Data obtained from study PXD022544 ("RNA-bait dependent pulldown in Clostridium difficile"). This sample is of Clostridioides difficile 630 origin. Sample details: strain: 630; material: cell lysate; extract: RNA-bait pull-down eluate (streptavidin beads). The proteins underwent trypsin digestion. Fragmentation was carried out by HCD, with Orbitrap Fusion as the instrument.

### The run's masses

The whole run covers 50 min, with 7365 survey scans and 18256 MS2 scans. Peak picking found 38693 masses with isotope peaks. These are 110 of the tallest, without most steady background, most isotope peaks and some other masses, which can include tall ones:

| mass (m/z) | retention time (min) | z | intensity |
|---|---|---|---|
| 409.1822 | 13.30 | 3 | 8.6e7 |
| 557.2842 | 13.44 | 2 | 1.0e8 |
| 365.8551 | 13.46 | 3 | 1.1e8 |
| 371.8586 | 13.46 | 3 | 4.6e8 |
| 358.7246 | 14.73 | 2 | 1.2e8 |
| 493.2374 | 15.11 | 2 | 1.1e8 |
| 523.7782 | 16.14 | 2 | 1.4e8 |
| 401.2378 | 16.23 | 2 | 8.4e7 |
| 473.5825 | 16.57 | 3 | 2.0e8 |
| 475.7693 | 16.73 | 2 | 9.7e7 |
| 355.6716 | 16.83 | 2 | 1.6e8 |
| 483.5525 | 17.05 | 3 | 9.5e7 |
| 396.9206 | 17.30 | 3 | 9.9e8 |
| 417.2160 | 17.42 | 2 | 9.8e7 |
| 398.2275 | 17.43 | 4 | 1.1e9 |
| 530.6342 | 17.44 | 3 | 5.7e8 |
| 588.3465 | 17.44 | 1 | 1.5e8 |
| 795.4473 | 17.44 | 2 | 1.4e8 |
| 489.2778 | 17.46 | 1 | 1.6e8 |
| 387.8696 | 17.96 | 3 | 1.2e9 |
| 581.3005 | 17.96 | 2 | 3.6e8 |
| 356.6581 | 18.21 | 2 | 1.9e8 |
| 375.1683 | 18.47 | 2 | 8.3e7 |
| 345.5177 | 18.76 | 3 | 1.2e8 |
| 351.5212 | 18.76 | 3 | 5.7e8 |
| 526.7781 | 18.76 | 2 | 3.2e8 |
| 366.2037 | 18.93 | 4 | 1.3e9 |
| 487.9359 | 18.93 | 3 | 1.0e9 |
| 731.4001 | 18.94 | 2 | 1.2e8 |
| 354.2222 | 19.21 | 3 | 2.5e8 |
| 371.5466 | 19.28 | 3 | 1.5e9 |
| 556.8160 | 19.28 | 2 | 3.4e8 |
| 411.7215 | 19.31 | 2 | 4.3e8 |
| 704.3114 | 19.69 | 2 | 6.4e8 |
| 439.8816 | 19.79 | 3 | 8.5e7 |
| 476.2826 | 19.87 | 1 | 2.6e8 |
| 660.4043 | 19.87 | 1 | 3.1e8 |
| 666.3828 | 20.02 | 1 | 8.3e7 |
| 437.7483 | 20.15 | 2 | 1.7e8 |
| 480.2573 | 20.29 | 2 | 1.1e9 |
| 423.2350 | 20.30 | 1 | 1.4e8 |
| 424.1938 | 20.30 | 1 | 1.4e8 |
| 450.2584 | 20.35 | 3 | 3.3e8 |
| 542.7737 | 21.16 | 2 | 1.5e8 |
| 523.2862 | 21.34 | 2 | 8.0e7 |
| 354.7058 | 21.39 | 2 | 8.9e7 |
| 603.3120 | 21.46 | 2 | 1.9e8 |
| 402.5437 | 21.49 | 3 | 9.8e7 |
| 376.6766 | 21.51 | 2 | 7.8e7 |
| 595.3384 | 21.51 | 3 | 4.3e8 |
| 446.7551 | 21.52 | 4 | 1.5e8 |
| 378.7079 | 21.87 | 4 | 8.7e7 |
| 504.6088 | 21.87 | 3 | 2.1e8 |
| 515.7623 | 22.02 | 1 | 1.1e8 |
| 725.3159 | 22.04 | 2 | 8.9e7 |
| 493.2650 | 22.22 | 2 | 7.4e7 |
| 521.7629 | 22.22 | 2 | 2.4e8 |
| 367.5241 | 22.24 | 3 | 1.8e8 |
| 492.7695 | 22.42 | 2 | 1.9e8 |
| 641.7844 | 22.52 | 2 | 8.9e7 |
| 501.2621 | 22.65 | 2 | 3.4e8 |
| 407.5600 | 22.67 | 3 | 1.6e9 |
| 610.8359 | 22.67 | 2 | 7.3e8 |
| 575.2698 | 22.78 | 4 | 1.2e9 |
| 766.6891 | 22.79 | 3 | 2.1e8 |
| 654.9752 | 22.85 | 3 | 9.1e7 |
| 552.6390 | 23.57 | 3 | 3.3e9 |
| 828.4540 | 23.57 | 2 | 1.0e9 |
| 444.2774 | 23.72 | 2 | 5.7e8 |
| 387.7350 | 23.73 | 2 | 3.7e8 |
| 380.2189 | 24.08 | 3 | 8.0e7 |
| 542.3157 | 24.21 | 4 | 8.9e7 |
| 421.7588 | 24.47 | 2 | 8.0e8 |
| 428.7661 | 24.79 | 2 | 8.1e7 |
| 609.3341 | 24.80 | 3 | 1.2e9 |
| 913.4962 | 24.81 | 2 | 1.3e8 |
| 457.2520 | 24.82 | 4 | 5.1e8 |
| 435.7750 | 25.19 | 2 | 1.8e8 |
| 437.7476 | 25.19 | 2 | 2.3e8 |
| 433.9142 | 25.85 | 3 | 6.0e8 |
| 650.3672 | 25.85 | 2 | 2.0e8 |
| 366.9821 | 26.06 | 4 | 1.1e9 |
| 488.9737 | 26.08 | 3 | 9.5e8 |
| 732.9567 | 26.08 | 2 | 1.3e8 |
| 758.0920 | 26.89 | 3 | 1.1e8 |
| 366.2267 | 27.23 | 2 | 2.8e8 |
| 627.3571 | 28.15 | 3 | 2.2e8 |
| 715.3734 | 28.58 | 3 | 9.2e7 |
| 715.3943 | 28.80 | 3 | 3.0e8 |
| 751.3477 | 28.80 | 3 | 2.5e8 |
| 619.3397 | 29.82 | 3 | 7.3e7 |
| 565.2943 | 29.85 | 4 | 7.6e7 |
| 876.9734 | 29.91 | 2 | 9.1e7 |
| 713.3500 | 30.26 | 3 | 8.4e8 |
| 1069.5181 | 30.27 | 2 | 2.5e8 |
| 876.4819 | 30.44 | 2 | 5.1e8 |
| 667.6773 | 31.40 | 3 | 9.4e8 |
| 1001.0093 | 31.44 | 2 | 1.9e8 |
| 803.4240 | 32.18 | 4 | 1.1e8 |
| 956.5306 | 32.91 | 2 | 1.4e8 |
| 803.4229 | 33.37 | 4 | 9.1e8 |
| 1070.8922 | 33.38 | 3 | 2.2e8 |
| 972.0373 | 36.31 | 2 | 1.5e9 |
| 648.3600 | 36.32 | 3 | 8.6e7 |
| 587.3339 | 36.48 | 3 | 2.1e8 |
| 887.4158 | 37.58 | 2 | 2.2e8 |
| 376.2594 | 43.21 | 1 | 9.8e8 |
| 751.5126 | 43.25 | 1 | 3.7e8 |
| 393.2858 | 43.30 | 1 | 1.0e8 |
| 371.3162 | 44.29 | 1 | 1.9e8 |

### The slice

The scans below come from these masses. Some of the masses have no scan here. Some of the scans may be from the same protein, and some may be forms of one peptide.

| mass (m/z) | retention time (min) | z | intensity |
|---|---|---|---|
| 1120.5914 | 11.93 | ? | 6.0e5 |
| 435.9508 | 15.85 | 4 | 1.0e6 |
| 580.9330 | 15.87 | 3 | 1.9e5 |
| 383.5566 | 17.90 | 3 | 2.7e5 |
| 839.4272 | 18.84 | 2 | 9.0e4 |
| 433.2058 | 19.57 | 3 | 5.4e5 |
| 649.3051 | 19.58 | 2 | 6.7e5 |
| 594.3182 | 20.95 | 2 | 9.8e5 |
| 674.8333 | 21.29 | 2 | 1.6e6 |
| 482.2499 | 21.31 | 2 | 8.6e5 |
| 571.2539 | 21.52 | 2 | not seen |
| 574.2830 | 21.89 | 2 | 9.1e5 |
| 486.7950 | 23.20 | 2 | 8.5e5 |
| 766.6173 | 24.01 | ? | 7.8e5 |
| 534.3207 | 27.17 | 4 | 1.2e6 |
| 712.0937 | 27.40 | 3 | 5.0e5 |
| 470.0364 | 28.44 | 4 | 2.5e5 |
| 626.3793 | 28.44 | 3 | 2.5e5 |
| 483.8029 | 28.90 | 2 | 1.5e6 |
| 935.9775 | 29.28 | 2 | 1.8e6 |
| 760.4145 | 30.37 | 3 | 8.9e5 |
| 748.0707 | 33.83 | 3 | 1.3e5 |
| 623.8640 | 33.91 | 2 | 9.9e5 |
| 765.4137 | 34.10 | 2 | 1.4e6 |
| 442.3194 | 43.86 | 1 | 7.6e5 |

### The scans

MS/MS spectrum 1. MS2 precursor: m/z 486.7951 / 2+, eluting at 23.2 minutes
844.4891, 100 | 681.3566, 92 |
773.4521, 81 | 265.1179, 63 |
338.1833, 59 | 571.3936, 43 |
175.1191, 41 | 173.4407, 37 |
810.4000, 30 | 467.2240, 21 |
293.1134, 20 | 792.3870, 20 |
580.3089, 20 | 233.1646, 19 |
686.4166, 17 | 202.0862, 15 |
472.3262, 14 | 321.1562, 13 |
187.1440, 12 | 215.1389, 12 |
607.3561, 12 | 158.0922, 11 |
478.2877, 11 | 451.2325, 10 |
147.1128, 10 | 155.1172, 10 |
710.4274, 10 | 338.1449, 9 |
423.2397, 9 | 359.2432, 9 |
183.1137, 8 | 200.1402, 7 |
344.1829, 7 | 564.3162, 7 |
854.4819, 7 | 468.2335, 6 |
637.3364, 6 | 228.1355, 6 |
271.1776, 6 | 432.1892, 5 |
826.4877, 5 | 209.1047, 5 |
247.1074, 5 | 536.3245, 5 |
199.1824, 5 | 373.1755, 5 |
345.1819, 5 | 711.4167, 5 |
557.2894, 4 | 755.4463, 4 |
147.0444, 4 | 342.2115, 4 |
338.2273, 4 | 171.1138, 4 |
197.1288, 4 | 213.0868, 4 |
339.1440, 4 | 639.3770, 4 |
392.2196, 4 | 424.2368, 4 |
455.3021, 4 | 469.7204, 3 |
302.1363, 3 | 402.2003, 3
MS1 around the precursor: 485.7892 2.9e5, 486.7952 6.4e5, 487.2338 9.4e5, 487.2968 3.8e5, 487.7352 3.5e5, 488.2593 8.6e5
Assigned peaks: 175.1191 is y1, 359.2432 is y3, 472.3262 is y4, 571.3936 is y5, 686.4166 is y6, 773.4521 is y7, 844.4891 is y8, 200.1402 is b2, 402.2003 is b4, 158.0922 is y1-NH3, 271.1776 is y2-NH3, 342.2115 is y3-NH3, 455.3021 is y4-NH3, 755.4463 is y7-H2O, 826.4877 is y8-H2O, 183.1137 is b2-NH3, 478.2877 is prec-NH3++, 302.1363 is internal SDV, 373.1755 is internal ASDV
Interpretation: KASDVLAIR
Confidence: very strong

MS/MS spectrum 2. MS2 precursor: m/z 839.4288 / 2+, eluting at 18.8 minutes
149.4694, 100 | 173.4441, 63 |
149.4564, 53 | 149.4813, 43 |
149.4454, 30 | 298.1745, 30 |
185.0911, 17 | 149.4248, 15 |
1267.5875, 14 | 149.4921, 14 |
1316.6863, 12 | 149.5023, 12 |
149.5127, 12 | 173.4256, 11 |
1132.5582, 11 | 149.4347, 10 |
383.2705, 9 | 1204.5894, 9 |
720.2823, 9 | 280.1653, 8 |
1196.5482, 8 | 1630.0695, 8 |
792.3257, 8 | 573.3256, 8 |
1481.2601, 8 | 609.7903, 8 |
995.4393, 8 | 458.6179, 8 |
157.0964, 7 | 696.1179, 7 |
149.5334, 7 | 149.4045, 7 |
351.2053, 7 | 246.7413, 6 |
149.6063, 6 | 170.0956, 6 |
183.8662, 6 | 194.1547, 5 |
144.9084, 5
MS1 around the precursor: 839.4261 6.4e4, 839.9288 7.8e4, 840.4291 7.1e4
Assigned peaks: 1196.5482 is y10, 1267.5875 is y11, 185.0911 is b2, 298.1745 is b3, 1132.5582 is y10-CH4SO, 1316.6863 is y12-CH4SO, 280.1653 is b3-H2O, 157.0964 is a2
Interpretation: SPIIATTNNEKTM[Oxidation]NK
Confidence: strong

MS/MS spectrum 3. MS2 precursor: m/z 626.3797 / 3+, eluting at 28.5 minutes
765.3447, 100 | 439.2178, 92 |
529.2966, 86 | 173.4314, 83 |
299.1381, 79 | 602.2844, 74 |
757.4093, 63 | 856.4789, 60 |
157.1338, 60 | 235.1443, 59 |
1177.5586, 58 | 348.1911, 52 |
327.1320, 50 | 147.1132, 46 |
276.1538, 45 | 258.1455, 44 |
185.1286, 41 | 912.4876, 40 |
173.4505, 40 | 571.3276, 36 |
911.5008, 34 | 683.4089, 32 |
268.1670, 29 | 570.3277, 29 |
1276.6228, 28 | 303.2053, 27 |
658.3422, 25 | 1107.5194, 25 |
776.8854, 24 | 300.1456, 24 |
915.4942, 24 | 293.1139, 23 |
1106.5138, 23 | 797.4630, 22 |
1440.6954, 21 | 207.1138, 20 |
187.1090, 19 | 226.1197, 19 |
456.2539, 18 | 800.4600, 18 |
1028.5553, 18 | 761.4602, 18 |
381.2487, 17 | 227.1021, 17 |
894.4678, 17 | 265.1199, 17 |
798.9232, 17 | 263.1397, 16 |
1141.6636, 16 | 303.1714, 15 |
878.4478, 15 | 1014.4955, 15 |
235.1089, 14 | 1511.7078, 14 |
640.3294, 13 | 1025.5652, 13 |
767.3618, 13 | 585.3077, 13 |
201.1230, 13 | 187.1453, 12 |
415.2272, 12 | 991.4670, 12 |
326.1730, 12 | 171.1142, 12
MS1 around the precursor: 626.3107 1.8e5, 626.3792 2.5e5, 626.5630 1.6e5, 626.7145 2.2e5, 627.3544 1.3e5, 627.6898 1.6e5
Assigned peaks: 571.3276 is y5, 800.4600 is y7, 915.4942 is y8, 1028.5553 is y9, 1141.6636 is y10, 761.4602 is y14++, 268.1670 is b5-NH3++
Interpretation: LNKPVAILLDTKGPEIR
Confidence: strong
Probable co-eluting peptide: KAQELINNIVVEPEVGK, 3+, precursor 627.36. Ions: 147.1132 is y1, 303.2053 is y3, 570.3277 is b5, 658.3422 is y6, 683.4089 is b6, 757.4093 is y7, 856.4789 is y8, 911.5008 is b8

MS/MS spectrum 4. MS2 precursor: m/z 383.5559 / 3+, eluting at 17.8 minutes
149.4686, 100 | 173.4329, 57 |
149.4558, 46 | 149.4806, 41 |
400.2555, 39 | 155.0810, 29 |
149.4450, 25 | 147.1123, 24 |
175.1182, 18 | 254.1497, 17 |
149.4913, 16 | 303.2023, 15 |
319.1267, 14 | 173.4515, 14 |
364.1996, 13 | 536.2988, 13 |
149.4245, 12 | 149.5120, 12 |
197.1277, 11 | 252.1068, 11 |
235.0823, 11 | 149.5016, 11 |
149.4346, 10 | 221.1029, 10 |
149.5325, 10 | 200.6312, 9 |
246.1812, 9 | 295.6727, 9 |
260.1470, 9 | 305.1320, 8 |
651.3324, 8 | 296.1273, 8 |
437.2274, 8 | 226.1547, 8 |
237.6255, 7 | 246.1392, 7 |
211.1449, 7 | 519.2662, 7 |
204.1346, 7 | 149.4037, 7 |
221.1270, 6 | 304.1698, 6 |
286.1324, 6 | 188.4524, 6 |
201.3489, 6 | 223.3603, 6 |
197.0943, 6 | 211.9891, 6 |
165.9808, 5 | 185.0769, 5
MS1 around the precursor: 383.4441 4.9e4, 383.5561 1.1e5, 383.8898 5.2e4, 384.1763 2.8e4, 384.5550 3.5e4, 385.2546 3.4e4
Assigned peaks: 147.1123 is y1, 246.1812 is y2, 303.2023 is y3, 400.2555 is y4, 200.6312 is y4++, 252.1068 is b2, 437.2274 is b4, 536.2988 is b5, 235.0823 is b2-NH3, 519.2662 is b5-NH3
Interpretation: NHKGVNVPGVK
Confidence: strong

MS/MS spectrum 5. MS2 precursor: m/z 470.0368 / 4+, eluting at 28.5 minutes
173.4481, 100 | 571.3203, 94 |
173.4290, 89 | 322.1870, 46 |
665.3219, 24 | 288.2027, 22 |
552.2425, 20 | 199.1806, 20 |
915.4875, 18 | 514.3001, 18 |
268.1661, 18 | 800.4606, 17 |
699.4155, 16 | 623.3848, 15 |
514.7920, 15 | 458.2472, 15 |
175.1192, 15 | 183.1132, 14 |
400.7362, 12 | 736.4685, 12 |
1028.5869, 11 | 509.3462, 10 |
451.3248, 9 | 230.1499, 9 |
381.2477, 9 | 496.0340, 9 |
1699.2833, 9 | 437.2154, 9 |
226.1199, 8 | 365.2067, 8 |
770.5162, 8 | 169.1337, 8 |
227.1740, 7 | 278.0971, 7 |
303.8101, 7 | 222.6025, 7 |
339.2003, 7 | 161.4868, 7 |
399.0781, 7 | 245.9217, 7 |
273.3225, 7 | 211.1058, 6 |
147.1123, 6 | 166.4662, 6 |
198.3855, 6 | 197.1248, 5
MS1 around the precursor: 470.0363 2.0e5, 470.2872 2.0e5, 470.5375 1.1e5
Same neutral mass as scan 3, at another charge and at about the same time. Recurring here: scan 3's y5, y7 and y8.
Assigned peaks: 175.1192 is y1, 288.2027 is y2, 514.3001 is y4, 571.3203 is y5, 699.4155 is y6, 800.4606 is y7, 400.7362 is y7++, 915.4875 is y8, 458.2472 is y8++, 1028.5869 is y9, 514.7920 is y9++, 623.3848 is b6, 736.4685 is b7, 211.1058 is b2-NH3, 339.2003 is b3-NH3, 268.1661 is b5-NH3++, 381.2477 is internal PVAI
Interpretation: LNKPVAILLDTKGPEIR
Confidence: very strong

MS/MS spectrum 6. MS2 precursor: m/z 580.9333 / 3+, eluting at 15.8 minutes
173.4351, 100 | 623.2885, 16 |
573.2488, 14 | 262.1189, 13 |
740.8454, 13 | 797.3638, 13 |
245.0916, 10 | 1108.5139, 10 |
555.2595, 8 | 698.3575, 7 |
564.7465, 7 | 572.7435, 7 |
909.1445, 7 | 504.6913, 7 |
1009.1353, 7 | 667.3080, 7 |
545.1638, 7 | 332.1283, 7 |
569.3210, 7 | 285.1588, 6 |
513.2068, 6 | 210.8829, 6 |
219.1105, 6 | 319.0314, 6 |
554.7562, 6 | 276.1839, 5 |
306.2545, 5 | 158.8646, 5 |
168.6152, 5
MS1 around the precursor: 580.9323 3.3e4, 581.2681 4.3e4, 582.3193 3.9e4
Assigned peaks: 569.3210 is y4, 285.1588 is y4++, 698.3575 is y5, 1108.5139 is y9, 554.7562 is y9++, 623.2885 is y10++, 797.3638 is y13++, 262.1189 is b2, 245.0916 is b2-NH3, 513.2068 is b9-H2O++, 555.2595 is y9++ isotope
Interpretation: FNFSHGSHEEHKER
Confidence: strong

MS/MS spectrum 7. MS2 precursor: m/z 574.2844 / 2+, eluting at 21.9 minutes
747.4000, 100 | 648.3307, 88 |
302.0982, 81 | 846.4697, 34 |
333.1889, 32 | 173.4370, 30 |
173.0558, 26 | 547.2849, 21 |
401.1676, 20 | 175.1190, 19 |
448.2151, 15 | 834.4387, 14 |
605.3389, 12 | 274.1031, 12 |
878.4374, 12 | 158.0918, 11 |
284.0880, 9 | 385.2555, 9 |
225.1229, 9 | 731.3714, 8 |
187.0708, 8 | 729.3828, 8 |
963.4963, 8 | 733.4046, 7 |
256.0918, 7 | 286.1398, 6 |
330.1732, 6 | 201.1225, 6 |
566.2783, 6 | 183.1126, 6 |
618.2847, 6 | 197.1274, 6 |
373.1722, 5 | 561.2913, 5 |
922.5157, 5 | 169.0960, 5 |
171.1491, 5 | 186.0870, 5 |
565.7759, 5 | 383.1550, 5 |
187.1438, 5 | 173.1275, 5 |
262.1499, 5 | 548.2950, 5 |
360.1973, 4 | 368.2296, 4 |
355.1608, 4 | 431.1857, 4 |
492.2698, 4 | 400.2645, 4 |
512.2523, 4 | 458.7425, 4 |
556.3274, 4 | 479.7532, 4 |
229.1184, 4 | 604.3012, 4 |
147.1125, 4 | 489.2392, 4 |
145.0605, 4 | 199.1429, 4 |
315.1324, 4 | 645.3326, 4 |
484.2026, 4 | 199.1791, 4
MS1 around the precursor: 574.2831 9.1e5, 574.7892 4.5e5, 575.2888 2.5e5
Assigned peaks: 175.1190 is y1, 262.1499 is y2, 333.1889 is y3, 448.2151 is y4, 547.2849 is y5, 648.3307 is y6, 747.4000 is y7, 846.4697 is y8, 173.0558 is b2, 302.0982 is b3, 401.1676 is b4, 158.0918 is y1-NH3, 431.1857 is y4-NH3, 729.3828 is y7-H2O, 284.0880 is b3-H2O, 383.1550 is b4-H2O, 145.0605 is a2, 274.1031 is a3, 373.1722 is a4, 565.7759 is prec-NH3++, 171.1491 is internal VV-CO, 173.1275 is internal VT-CO, 183.1126 is internal VT-H2O, 187.0708 is internal GE, 199.1429 is internal VV, 201.1225 is internal VT, 229.1184 is internal EV, 286.1398 is internal GEV, 566.2783 is prec-NH3++ isotope
Interpretation: DGEVVTVDASR
Confidence: very strong
Probable co-eluting peptide: NAETQGYPIR, 2+, precursor 574.79. Ions: 186.0870 is b2, 315.1324 is b3, 385.2555 is y3, 605.3389 is y5, 733.4046 is y6, 963.4963 is y8

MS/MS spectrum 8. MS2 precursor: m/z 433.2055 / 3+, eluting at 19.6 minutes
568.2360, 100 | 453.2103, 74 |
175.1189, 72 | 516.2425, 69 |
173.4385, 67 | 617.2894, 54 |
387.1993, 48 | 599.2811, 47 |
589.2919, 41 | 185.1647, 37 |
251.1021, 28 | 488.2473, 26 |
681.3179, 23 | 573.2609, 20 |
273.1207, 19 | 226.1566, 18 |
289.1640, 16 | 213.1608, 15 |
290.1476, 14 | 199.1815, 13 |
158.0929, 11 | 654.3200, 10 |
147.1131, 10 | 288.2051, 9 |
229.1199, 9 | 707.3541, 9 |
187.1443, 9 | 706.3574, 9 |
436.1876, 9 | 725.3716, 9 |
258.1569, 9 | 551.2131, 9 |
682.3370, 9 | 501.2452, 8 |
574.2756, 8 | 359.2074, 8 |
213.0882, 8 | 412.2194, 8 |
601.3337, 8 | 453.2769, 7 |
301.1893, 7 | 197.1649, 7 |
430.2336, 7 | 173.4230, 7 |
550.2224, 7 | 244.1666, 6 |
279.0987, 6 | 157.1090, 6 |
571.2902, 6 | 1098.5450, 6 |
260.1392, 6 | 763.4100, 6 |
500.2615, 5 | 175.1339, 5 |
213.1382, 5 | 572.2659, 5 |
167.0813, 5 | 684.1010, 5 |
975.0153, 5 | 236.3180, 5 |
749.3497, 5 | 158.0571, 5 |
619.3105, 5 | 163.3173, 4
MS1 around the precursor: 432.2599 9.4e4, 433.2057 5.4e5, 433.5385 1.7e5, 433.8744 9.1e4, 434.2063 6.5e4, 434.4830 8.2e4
Assigned peaks: 175.1189 is y1, 290.1476 is y2, 453.2103 is y3, 568.2360 is y4, 681.3179 is y5, 258.1569 is b2, 387.1993 is b3, 516.2425 is b4, 617.2894 is b5, 157.1090 is y1-H2O, 158.0929 is y1-NH3, 273.1207 is y2-NH3, 436.1876 is y3-NH3, 550.2224 is y4-H2O, 551.2131 is y4-NH3, 599.2811 is b5-H2O, 359.2074 is a3, 488.2473 is a4, 589.2919 is a5, 229.1199 is internal LD, 251.1021 is internal DY-CO, 279.0987 is internal DY
Interpretation: RTEETLDYDR
Confidence: very strong

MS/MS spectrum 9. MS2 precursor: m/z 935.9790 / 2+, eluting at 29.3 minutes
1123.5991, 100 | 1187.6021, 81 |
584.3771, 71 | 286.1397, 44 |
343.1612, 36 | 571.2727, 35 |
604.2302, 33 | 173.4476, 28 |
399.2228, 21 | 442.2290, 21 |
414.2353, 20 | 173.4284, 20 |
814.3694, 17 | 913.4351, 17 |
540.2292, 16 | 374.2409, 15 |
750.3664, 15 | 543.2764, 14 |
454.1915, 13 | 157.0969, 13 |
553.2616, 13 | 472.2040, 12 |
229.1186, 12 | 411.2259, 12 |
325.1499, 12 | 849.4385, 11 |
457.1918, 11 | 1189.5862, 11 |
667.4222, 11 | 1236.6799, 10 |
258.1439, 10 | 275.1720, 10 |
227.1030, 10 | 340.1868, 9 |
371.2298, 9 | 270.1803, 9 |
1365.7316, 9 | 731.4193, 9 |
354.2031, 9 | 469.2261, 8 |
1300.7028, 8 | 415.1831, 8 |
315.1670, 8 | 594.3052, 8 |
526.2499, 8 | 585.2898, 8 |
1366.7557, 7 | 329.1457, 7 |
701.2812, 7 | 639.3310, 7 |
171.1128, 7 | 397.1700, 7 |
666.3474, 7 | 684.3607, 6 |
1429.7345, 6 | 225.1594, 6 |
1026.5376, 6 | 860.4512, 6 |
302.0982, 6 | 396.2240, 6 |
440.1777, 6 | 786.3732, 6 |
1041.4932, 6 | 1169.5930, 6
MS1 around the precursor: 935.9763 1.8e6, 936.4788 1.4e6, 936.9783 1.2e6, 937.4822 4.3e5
Assigned peaks: 275.1720 is y2, 374.2409 is y3, 584.3771 is y5, 731.4193 is y6, 860.4512 is y7, 1187.6021 is y10, 594.3052 is y10++, 1300.7028 is y11, 1429.7345 is y12, 286.1397 is b3, 343.1612 is b4, 442.2290 is b5, 571.2727 is b6, 684.3607 is b7, 1123.5991 is y10-CH4SO, 1169.5930 is y10-H2O, 585.2898 is y10-H2O++, 1236.6799 is y11-CH4SO, 1365.7316 is y12-CH4SO, 325.1499 is b4-H2O, 553.2616 is b6-H2O, 666.3474 is b7-H2O, 258.1439 is a3, 315.1670 is a4, 414.2353 is a5, 543.2764 is a6, 157.0969 is internal GV, 171.1128 is internal LG, 229.1186 is internal DL, 270.1803 is internal LGV, 340.1868 is internal EIP, 399.2228 is internal LGVE, 457.1918 is internal PTEE, 604.2302 is internal PTEEM[Oxidation], 701.2812 is internal PTEEM[Oxidation]P
Interpretation: GDLGVEIPTEEM[Oxidation]PIVQK
Confidence: very strong

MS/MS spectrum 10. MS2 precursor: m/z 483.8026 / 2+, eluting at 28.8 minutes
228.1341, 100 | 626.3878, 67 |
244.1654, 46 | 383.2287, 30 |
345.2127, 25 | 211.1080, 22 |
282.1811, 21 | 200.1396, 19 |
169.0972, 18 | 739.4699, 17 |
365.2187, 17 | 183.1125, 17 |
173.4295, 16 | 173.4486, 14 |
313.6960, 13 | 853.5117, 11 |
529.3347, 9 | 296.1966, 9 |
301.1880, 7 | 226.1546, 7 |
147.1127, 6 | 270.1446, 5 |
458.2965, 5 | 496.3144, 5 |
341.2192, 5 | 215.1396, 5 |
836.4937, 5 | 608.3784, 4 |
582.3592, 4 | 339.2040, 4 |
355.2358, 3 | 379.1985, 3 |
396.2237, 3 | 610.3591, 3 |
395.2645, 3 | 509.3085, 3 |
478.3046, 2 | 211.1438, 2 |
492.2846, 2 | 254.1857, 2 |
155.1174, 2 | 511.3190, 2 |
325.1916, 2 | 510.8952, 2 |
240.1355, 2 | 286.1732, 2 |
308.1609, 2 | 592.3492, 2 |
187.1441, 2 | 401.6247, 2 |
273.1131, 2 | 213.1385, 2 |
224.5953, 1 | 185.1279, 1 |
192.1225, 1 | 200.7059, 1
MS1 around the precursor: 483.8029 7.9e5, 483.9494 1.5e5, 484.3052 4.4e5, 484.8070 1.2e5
Assigned peaks: 147.1127 is y1, 244.1654 is y2, 345.2127 is y3, 458.2965 is y4, 529.3347 is y5, 626.3878 is y6, 313.6960 is y6++, 739.4699 is y7, 853.5117 is y8, 228.1341 is b2, 341.2192 is b3, 509.3085 is b5, 226.1546 is y2-H2O, 511.3190 is y5-H2O, 608.3784 is y6-H2O, 836.4937 is y8-NH3, 211.1080 is b2-NH3, 492.2846 is b5-NH3, 200.1396 is a2, 169.0972 is internal PA, 185.1279 is internal AI, 187.1441 is internal IT-CO, 211.1438 is internal LP, 215.1396 is internal IT, 282.1811 is internal LPA, 286.1732 is internal AIT, 383.2287 is internal PAIT, 395.2645 is internal LPAI, 396.2237 is internal NLPA
Interpretation: INLPAITPK
Confidence: very strong

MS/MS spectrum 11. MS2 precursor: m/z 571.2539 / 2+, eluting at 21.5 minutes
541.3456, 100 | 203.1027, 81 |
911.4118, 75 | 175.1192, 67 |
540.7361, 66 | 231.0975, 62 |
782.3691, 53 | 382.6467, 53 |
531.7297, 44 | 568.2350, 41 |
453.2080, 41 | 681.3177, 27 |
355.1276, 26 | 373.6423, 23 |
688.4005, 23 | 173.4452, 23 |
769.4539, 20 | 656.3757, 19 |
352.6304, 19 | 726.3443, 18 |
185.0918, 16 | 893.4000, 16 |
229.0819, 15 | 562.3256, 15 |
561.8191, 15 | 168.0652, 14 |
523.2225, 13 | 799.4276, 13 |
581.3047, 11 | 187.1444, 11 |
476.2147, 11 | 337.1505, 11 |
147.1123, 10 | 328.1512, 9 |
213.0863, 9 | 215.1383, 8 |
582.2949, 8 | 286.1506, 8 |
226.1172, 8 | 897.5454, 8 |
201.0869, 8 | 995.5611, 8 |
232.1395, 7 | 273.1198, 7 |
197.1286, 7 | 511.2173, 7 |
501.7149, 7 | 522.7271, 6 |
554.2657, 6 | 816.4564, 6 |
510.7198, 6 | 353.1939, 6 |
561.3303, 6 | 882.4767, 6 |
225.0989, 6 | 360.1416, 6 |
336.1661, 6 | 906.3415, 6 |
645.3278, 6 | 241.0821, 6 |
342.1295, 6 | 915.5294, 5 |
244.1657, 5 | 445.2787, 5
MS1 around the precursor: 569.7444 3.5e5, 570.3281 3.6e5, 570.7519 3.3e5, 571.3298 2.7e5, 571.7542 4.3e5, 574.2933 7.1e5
Relative to scan 8, this peptide measures about 156.10 Da lighter. Recurring here: scan 8's y1, y3, y4 and y5. Moved by the same mass: scan 8's b3 to 231.0975 (b2 here), b4 to 360.1416 (b3 here).
Assigned peaks: 175.1192 is y1, 453.2080 is y3, 568.2350 is y4, 681.3177 is y5, 782.3691 is y6, 911.4118 is y7, 231.0975 is b2, 360.1416 is b3, 273.1198 is y2-NH3, 893.4000 is y7-H2O, 213.0863 is b2-H2O, 342.1295 is b3-H2O, 203.1027 is a2
Interpretation: TEETLDYDR
Confidence: very strong

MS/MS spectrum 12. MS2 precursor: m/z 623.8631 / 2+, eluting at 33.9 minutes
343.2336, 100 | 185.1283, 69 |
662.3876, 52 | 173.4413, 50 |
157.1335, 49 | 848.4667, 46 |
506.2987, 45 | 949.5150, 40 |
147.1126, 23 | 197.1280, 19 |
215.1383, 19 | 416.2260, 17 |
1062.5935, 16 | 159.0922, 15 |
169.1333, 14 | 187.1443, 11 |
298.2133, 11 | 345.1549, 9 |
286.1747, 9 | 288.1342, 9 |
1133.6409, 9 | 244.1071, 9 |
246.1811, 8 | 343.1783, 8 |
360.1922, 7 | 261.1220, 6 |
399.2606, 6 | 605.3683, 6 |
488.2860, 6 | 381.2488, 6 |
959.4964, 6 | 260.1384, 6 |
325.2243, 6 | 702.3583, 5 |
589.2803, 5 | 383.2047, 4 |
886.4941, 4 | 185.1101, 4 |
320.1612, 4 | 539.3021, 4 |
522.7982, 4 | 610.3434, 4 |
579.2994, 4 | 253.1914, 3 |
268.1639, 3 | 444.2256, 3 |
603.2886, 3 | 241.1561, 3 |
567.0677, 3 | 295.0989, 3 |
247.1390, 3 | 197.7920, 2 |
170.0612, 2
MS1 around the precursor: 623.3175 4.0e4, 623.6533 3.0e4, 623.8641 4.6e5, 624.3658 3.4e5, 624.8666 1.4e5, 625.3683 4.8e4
Assigned peaks: 147.1126 is y1, 246.1811 is y2, 343.2336 is y3, 506.2987 is y4, 605.3683 is y5, 662.3876 is y6, 848.4667 is y7, 949.5150 is y8, 1062.5935 is y9, 1133.6409 is y10, 185.1283 is b2, 298.2133 is b3, 399.2606 is b4, 325.2243 is y3-H2O, 488.2860 is y4-H2O, 416.2260 is y7-NH3++, 522.7982 is y9-H2O++, 381.2488 is b4-H2O, 157.1335 is a2, 169.1333 is internal PV-CO, 187.1443 is internal LT-CO, 197.1280 is internal PV, 215.1383 is internal LT, 244.1071 is internal WG, 260.1384 is internal TW-CO, 261.1220 is internal YP, 268.1639 is internal ALT-H2O, 286.1747 is internal ALT, 288.1342 is internal TW, 320.1612 is internal GVY, 343.1783 is internal WGV, 345.1549 is internal TWG, 360.1922 is internal VYP, 444.2256 is internal TWGV, 159.0922 is Imm-W
Interpretation: LALTWGVYPVK
Confidence: very strong

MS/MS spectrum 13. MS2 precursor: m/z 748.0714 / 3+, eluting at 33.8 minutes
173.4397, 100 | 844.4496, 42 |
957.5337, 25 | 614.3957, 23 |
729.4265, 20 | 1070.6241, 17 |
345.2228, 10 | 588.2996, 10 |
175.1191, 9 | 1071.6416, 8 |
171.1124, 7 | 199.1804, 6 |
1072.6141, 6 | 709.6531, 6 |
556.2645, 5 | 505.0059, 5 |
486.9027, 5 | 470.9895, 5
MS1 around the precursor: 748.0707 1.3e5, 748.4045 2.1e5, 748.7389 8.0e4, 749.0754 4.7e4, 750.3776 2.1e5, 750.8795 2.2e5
Assigned peaks: 175.1191 is y1, 345.2228 is y3, 614.3957 is y6, 729.4265 is y7, 844.4496 is y8, 957.5337 is y9, 1070.6241 is y10, 171.1124 is b2
Interpretation: GLAEDVKSGDSILIDDGLVGLR
Confidence: strong

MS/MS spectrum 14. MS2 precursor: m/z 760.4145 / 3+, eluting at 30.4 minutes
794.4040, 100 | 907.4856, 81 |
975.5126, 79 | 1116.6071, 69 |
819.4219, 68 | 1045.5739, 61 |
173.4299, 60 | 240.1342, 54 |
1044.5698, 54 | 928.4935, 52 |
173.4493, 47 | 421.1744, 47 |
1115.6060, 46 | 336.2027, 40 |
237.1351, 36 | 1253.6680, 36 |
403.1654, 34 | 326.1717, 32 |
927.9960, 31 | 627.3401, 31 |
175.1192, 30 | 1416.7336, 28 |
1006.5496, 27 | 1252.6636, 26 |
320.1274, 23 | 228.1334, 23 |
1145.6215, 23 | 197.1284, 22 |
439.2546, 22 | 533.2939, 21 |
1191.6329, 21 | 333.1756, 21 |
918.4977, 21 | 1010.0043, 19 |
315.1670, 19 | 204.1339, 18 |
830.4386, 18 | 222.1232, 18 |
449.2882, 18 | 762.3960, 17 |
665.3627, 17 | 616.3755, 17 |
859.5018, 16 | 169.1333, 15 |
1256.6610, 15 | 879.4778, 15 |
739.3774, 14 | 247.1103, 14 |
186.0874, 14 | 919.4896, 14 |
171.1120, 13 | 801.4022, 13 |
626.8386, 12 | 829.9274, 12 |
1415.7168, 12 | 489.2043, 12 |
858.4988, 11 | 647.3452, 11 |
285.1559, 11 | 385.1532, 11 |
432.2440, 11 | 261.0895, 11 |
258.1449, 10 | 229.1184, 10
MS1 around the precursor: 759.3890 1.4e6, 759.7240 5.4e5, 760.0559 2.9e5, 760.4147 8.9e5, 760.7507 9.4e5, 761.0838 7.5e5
Assigned peaks: 204.1339 is y2, 333.1756 is y3, 432.2440 is y4, 533.2939 is y5, 762.3960 is y7, 819.4219 is y8, 918.4977 is y9, 975.5126 is y10, 1145.6215 is y12, 237.1351 is b2, 336.2027 is b3, 449.2882 is b4, 665.3627 is b6, 794.4040 is b7, 907.4856 is b8, 1006.5496 is b9, 1191.6329 is b11, 315.1670 is y3-H2O, 258.1449 is y5-H2O++, 801.4022 is y8-H2O, 1256.6610 is y13-NH3, 647.3452 is b6-H2O, 1116.6071 is b10-H2O, 171.1120 is internal GI, 186.0874 is internal QG, 228.1334 is internal VQ, 229.1184 is internal VE, 285.1559 is internal VQG
Interpretation: VHVISEEIVQGIGVGTQTVEGK
Confidence: very strong

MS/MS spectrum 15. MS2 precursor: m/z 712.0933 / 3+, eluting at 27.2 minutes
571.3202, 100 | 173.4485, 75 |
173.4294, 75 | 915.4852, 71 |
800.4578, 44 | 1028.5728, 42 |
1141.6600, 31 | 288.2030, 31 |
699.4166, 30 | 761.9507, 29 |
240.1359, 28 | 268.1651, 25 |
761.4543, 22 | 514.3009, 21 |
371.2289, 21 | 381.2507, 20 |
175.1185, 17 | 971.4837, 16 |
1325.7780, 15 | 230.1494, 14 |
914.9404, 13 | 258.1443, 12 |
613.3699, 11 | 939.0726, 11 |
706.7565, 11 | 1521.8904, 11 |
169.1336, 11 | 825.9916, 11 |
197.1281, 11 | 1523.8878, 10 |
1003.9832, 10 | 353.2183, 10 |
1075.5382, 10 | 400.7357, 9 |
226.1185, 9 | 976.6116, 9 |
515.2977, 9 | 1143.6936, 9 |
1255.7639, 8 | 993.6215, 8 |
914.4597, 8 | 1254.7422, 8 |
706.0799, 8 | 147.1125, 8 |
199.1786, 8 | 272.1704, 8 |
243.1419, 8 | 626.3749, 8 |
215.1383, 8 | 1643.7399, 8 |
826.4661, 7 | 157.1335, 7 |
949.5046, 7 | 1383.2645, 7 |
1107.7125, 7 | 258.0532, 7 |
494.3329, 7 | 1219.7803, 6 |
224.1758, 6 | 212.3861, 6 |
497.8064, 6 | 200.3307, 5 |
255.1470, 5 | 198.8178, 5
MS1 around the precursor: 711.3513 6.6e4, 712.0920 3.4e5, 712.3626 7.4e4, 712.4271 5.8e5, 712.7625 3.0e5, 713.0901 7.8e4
Compared with scan 5, the neutral mass is about 257.14 Da heavier. The peaks in common include scan 5's y2, y4, y5, y6, y7, y7++, y8 and y9. Moved by the same mass: scan 5's b7 to 993.6215 (b9 here).
Assigned peaks: 175.1185 is y1, 288.2030 is y2, 514.3009 is y4, 571.3202 is y5, 699.4166 is y6, 800.4578 is y7, 400.7357 is y7++, 915.4852 is y8, 1028.5728 is y9, 1141.6600 is y10, 1254.7422 is y11, 1325.7780 is y12, 1521.8904 is y14, 761.4543 is y14++, 939.0726 is y17++, 626.3749 is y17+++, 258.1443 is b2, 371.2289 is b3, 243.1419 is b4++, 613.3699 is b5, 993.6215 is b9, 1219.7803 is b11, 240.1359 is b2-H2O, 353.2183 is b3-H2O, 230.1494 is a2, 706.0799 is prec-H2O+++, 169.1336 is internal PV-CO, 197.1281 is internal PV, 268.1651 is internal PVA, 381.2507 is internal PVAI, 494.3329 is internal PVAIL, 761.9507 is y14++ isotope
Interpretation: EKLNKPVAILLDTKGPEIR
Confidence: very strong

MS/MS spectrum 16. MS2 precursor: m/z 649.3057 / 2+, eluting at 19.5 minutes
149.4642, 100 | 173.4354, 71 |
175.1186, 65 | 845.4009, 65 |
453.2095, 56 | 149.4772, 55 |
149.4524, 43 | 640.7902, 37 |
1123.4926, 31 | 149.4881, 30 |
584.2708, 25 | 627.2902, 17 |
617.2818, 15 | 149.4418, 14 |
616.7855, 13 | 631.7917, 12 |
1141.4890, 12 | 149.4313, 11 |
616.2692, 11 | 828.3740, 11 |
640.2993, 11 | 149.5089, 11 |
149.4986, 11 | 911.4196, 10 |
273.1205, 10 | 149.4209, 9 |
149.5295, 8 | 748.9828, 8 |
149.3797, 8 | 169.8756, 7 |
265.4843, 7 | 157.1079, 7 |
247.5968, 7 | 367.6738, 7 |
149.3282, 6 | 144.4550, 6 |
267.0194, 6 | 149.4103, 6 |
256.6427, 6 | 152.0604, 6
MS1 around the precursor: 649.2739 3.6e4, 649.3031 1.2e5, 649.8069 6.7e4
Same neutral mass as scan 8, at another charge and at about the same time. Recurring here: scan 8's b5, y1 and y3.
Assigned peaks: 175.1186 is y1, 453.2095 is y3, 911.4196 is y7, 1141.4890 is y9, 617.2818 is b5, 845.4009 is b7, 1123.4926 is b9, 157.1079 is y1-H2O, 273.1205 is y2-NH3, 828.3740 is b7-NH3, 640.2993 is prec-H2O++, 640.7902 is prec-NH3++
Interpretation: RTEETLDYDR
Confidence: very strong

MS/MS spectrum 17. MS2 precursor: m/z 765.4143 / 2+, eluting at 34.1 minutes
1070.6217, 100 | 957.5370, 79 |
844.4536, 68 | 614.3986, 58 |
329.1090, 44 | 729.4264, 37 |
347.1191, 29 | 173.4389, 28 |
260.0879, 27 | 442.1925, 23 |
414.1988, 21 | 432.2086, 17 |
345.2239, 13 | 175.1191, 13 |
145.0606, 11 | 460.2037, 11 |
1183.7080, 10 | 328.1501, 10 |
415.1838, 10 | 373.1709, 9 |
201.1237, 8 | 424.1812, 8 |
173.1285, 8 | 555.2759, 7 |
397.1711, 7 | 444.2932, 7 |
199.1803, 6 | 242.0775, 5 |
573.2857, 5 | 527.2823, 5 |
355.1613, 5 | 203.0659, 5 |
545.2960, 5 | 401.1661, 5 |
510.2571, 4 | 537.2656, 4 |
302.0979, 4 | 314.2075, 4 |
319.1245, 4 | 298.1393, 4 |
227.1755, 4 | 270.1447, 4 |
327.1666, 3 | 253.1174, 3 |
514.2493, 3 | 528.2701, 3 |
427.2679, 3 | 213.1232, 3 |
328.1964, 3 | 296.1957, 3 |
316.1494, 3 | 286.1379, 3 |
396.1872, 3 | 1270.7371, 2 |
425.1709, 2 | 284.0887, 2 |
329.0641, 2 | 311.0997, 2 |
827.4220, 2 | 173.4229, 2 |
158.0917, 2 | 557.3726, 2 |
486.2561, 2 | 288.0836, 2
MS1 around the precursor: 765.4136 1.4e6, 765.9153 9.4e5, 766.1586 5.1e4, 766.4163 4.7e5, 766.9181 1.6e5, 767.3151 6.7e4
Against scan 13, this peptide measures about 712.38 Da lighter. Recurring here: scan 13's y1, y3, y6, y7, y8, y9 and y10.
Assigned peaks: 175.1191 is y1, 345.2239 is y3, 444.2932 is y4, 557.3726 is y5, 614.3986 is y6, 729.4264 is y7, 844.4536 is y8, 957.5370 is y9, 1070.6217 is y10, 1183.7080 is y11, 1270.7371 is y12, 145.0606 is b2, 260.0879 is b3, 347.1191 is b4, 460.2037 is b5, 573.2857 is b6, 158.0917 is y1-NH3, 328.1964 is y3-NH3, 427.2679 is y4-NH3, 827.4220 is y8-NH3, 242.0775 is b3-H2O, 329.1090 is b4-H2O, 442.1925 is b5-H2O, 555.2759 is b6-H2O, 319.1245 is a4, 432.2086 is a5, 545.2960 is a6, 173.1285 is internal SI-CO, 199.1803 is internal IL-CO, 201.1237 is internal SI, 203.0659 is internal DS, 227.1755 is internal IL, 286.1379 is internal DGL, 288.0836 is internal DDG, 296.1957 is internal SIL-H2O, 298.1393 is internal DSI-H2O, 314.2075 is internal SIL, 316.1494 is internal DSI, 373.1709 is internal GDSI, 401.1661 is internal IDDG
Interpretation: SGDSILIDDGLVGLR
Confidence: very strong

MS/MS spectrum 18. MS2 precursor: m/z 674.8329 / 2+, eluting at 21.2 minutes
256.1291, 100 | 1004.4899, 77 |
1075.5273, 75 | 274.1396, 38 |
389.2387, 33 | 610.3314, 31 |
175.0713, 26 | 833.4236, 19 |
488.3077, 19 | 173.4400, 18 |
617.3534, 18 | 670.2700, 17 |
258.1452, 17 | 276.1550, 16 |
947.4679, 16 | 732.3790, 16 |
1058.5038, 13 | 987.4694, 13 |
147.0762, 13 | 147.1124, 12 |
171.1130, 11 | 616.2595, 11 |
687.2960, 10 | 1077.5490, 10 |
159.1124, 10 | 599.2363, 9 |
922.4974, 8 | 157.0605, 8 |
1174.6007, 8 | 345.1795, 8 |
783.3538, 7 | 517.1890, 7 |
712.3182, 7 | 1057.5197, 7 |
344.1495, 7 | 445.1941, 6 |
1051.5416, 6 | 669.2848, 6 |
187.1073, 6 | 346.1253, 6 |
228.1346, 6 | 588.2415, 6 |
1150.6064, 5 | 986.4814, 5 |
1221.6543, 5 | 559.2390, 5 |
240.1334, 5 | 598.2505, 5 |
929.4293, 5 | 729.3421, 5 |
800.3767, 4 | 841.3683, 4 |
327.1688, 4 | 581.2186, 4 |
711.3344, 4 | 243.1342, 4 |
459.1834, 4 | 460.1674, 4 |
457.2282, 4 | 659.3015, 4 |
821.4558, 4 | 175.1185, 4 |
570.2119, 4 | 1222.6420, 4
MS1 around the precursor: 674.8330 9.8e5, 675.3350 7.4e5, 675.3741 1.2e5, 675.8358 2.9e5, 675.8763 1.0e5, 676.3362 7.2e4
Assigned peaks: 147.1124 is y1, 276.1550 is y2, 389.2387 is y3, 488.3077 is y4, 617.3534 is y5, 732.3790 is y6, 833.4236 is y7, 947.4679 is y8, 1004.4899 is y9, 1075.5273 is y10, 1174.6007 is y11, 175.0713 is b2, 274.1396 is b3, 345.1795 is b4, 258.1452 is y2-H2O, 986.4814 is y9-H2O, 987.4694 is y9-NH3, 1057.5197 is y10-H2O, 1058.5038 is y10-NH3, 157.0605 is b2-H2O, 256.1291 is b3-H2O, 327.1688 is b4-H2O, 147.0762 is a2, 159.1124 is internal SV-CO, 171.1130 is internal VA, 187.1073 is internal SV, 228.1346 is internal VAG, 243.1342 is internal IE, 346.1253 is internal TDE, 445.1941 is internal TDEV, 457.2282 is internal DEVI, 460.1674 is internal NTDE
Interpretation: SSVAGNTDEVIEK
Confidence: very strong

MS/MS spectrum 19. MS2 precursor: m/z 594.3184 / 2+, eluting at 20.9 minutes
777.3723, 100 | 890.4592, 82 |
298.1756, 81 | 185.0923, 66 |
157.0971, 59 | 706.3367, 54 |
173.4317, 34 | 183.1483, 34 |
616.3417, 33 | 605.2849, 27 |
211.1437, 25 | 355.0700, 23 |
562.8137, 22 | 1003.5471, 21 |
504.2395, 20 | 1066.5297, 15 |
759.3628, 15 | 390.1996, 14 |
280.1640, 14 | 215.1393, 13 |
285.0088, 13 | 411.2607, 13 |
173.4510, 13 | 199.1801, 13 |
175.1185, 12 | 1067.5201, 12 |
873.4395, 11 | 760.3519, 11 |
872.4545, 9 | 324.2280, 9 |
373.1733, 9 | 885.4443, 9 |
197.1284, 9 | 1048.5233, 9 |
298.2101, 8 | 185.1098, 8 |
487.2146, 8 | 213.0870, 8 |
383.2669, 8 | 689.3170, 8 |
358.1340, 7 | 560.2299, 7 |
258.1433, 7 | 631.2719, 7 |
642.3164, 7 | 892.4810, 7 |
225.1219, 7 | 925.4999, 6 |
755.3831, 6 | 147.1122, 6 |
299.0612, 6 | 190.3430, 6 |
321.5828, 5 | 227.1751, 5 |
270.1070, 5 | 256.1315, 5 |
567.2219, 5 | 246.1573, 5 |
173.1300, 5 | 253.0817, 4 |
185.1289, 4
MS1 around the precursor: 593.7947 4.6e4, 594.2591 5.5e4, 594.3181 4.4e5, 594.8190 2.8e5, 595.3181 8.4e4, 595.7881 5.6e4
Compared with scan 2, the neutral mass is about 490.22 Da lighter. Shared peaks include scan 2's b2 and b3. Shifted by that mass: that scan's y10 to 706.3367 (y6 here), y11 to 777.3723 (y7 here).
Assigned peaks: 147.1122 is y1, 390.1996 is y3, 504.2395 is y4, 605.2849 is y5, 706.3367 is y6, 777.3723 is y7, 890.4592 is y8, 1003.5471 is y9, 185.0923 is b2, 298.1756 is b3, 411.2607 is b4, 258.1433 is y2-H2O, 373.1733 is y3-NH3, 487.2146 is y4-NH3, 689.3170 is y6-NH3, 759.3628 is y7-H2O, 760.3519 is y7-NH3, 872.4545 is y8-H2O, 873.4395 is y8-NH3, 280.1640 is b3-H2O, 157.0971 is a2, 383.2669 is a4, 183.1483 is internal PI-CO, 185.1289 is internal IA, 199.1801 is internal II-CO, 211.1437 is internal PI, 227.1751 is internal II, 298.2101 is internal IIA, 324.2280 is internal PII, 358.1340 is internal NNE
Interpretation: SPIIATTNNEK
Confidence: very strong

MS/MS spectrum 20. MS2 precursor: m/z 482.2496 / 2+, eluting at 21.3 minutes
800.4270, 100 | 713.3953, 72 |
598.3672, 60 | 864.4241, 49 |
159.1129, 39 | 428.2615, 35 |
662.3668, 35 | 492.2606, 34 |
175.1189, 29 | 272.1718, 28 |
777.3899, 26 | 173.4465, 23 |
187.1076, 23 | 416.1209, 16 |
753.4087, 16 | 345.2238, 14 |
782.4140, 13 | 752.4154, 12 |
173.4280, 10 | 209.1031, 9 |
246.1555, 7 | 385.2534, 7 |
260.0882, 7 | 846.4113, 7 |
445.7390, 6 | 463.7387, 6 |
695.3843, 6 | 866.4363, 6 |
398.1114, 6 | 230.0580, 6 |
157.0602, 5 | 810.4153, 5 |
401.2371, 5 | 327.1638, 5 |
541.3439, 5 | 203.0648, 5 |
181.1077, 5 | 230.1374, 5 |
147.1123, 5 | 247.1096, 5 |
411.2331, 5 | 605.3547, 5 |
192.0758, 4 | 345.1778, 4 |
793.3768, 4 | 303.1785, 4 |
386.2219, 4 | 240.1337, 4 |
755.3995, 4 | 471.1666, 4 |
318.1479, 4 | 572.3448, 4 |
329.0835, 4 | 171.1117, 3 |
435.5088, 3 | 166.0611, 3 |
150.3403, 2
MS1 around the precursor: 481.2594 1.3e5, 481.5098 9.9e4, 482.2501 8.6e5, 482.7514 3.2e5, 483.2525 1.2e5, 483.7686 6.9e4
Assigned peaks: 175.1189 is y1, 246.1555 is y2, 345.2238 is y3, 492.2606 is y4, 303.1785 is y5++, 662.3668 is y6, 777.3899 is y7, 864.4241 is y8, 187.1076 is b2, 428.2615 is y4-CH4SO, 541.3439 is y5-CH4SO, 598.3672 is y6-CH4SO, 713.3953 is y7-CH4SO, 800.4270 is y8-CH4SO, 846.4113 is y8-H2O, 159.1129 is a2, 260.0882 is internal SDG, 318.1479 is internal GIM[Oxidation]
Interpretation: VSDGIM[Oxidation]VAR
Confidence: very strong

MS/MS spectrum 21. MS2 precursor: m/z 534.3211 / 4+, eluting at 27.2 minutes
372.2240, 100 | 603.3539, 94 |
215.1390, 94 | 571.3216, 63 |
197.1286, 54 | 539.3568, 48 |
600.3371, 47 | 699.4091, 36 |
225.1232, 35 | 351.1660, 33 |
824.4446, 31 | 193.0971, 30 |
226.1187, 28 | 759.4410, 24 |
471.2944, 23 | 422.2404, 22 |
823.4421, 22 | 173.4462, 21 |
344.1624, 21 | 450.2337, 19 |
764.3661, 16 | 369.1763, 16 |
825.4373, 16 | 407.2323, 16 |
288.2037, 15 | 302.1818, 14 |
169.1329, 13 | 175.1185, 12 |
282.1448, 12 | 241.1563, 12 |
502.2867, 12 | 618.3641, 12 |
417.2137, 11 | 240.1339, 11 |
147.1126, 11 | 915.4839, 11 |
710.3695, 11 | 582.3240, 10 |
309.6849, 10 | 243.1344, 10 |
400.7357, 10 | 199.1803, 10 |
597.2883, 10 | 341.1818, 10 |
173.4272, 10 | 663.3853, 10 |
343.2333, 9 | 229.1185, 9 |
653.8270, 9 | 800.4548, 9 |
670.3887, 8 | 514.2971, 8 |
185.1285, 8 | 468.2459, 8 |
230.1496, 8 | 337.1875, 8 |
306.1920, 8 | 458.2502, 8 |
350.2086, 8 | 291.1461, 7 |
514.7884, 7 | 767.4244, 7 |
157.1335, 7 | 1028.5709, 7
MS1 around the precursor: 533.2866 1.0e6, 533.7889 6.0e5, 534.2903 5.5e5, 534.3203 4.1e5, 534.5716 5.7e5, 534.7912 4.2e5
Same neutral mass as scan 15, at another charge and at about the same time. The peaks in common include scan 15's y2, y4, y5, y6, y7, y7++, y8 and y9.
Assigned peaks: 175.1185 is y1, 288.2037 is y2, 514.2971 is y4, 571.3216 is y5, 699.4091 is y6, 350.2086 is y6++, 800.4548 is y7, 400.7357 is y7++, 915.4839 is y8, 458.2502 is y8++, 1028.5709 is y9, 514.7884 is y9++, 663.3853 is y12++, 240.1339 is b2-H2O, 468.2459 is b4-NH3, 230.1496 is a2, 343.2333 is a3
Interpretation: EKLNKPVAILLDTKGPEIR
Confidence: very strong

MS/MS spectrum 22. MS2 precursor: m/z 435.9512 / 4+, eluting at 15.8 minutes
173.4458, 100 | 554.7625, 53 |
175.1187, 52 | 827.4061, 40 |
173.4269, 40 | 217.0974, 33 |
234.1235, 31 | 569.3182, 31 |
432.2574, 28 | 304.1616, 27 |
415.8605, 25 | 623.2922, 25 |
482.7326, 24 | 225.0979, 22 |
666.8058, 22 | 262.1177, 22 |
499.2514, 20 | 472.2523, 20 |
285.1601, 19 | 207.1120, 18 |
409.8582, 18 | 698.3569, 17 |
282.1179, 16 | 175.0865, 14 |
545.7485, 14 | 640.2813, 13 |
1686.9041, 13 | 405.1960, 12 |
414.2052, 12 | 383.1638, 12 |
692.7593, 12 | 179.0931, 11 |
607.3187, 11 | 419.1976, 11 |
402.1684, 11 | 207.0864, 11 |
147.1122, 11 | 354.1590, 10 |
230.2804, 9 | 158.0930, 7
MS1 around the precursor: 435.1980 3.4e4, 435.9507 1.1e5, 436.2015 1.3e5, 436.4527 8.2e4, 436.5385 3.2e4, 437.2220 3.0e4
Same neutral mass as scan 6, at another charge and at about the same time. Shared peaks include scan 6's b2, y4, y4++, y5, y9++ and y10++.
Assigned peaks: 175.1187 is y1, 304.1616 is y2, 432.2574 is y3, 569.3182 is y4, 285.1601 is y4++, 698.3569 is y5, 827.4061 is y6, 414.2052 is y6++, 482.7326 is y7++, 554.7625 is y9++, 623.2922 is y10++, 415.8605 is y10+++, 666.8058 is y11++, 262.1177 is b2, 158.0930 is y1-NH3, 405.1960 is y6-H2O++, 545.7485 is y9-H2O++, 234.1235 is a2, 207.0864 is internal SH-H2O, 225.0979 is internal SH, 282.1179 is internal SHG
Interpretation: FNFSHGSHEEHKER
Confidence: very strong

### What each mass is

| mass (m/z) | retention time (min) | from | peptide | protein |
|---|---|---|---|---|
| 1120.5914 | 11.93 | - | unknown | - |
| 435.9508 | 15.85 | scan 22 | FNFSHGSHEEHKER | pyk |
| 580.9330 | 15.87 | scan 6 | FNFSHGSHEEHKER | pyk |
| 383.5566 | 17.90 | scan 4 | NHKGVNVPGVK | pyk |
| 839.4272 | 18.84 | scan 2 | SPIIATTNNEKTM[Oxidation]NK | pyk |
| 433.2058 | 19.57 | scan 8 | RTEETLDYDR | pyk |
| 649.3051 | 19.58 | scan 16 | RTEETLDYDR | pyk |
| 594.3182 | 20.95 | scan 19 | SPIIATTNNEK | pyk |
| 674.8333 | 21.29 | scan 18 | SSVAGNTDEVIEK | pyk |
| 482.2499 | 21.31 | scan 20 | VSDGIM[Oxidation]VAR | pyk |
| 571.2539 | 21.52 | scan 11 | TEETLDYDR | pyk |
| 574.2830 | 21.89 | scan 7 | DGEVVTVDASR | pyk |
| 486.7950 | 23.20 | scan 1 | KASDVLAIR | pyk |
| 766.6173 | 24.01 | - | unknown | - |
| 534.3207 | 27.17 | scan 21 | EKLNKPVAILLDTKGPEIR | pyk |
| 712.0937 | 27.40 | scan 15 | EKLNKPVAILLDTKGPEIR | pyk |
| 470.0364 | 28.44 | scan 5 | LNKPVAILLDTKGPEIR | pyk |
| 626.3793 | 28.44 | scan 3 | LNKPVAILLDTKGPEIR | pyk |
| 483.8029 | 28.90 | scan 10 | INLPAITPK | pyk |
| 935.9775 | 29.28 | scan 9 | GDLGVEIPTEEM[Oxidation]PIVQK | pyk |
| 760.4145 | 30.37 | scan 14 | VHVISEEIVQGIGVGTQTVEGK | pyk |
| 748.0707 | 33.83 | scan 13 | GLAEDVKSGDSILIDDGLVGLR | pyk |
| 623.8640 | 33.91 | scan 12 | LALTWGVYPVK | pyk |
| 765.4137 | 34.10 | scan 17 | SGDSILIDDGLVGLR | pyk |
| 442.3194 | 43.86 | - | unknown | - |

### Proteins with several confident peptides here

- Scans 1, 2, 3, 4, 5, 6, 7, 8, 9, 10, 11, 12, 13, 14, 15, 16, 17, 18, 19, 20, 21 and 22: 18 peptides of Pyruvate kinase (pyk, Q180P2). These scans cover residues 37-50, 59-77, 114-135, 156-175, 198-206, 238-263, 336-345, 397-435, 471-492 and 565-575 of its 586 residues.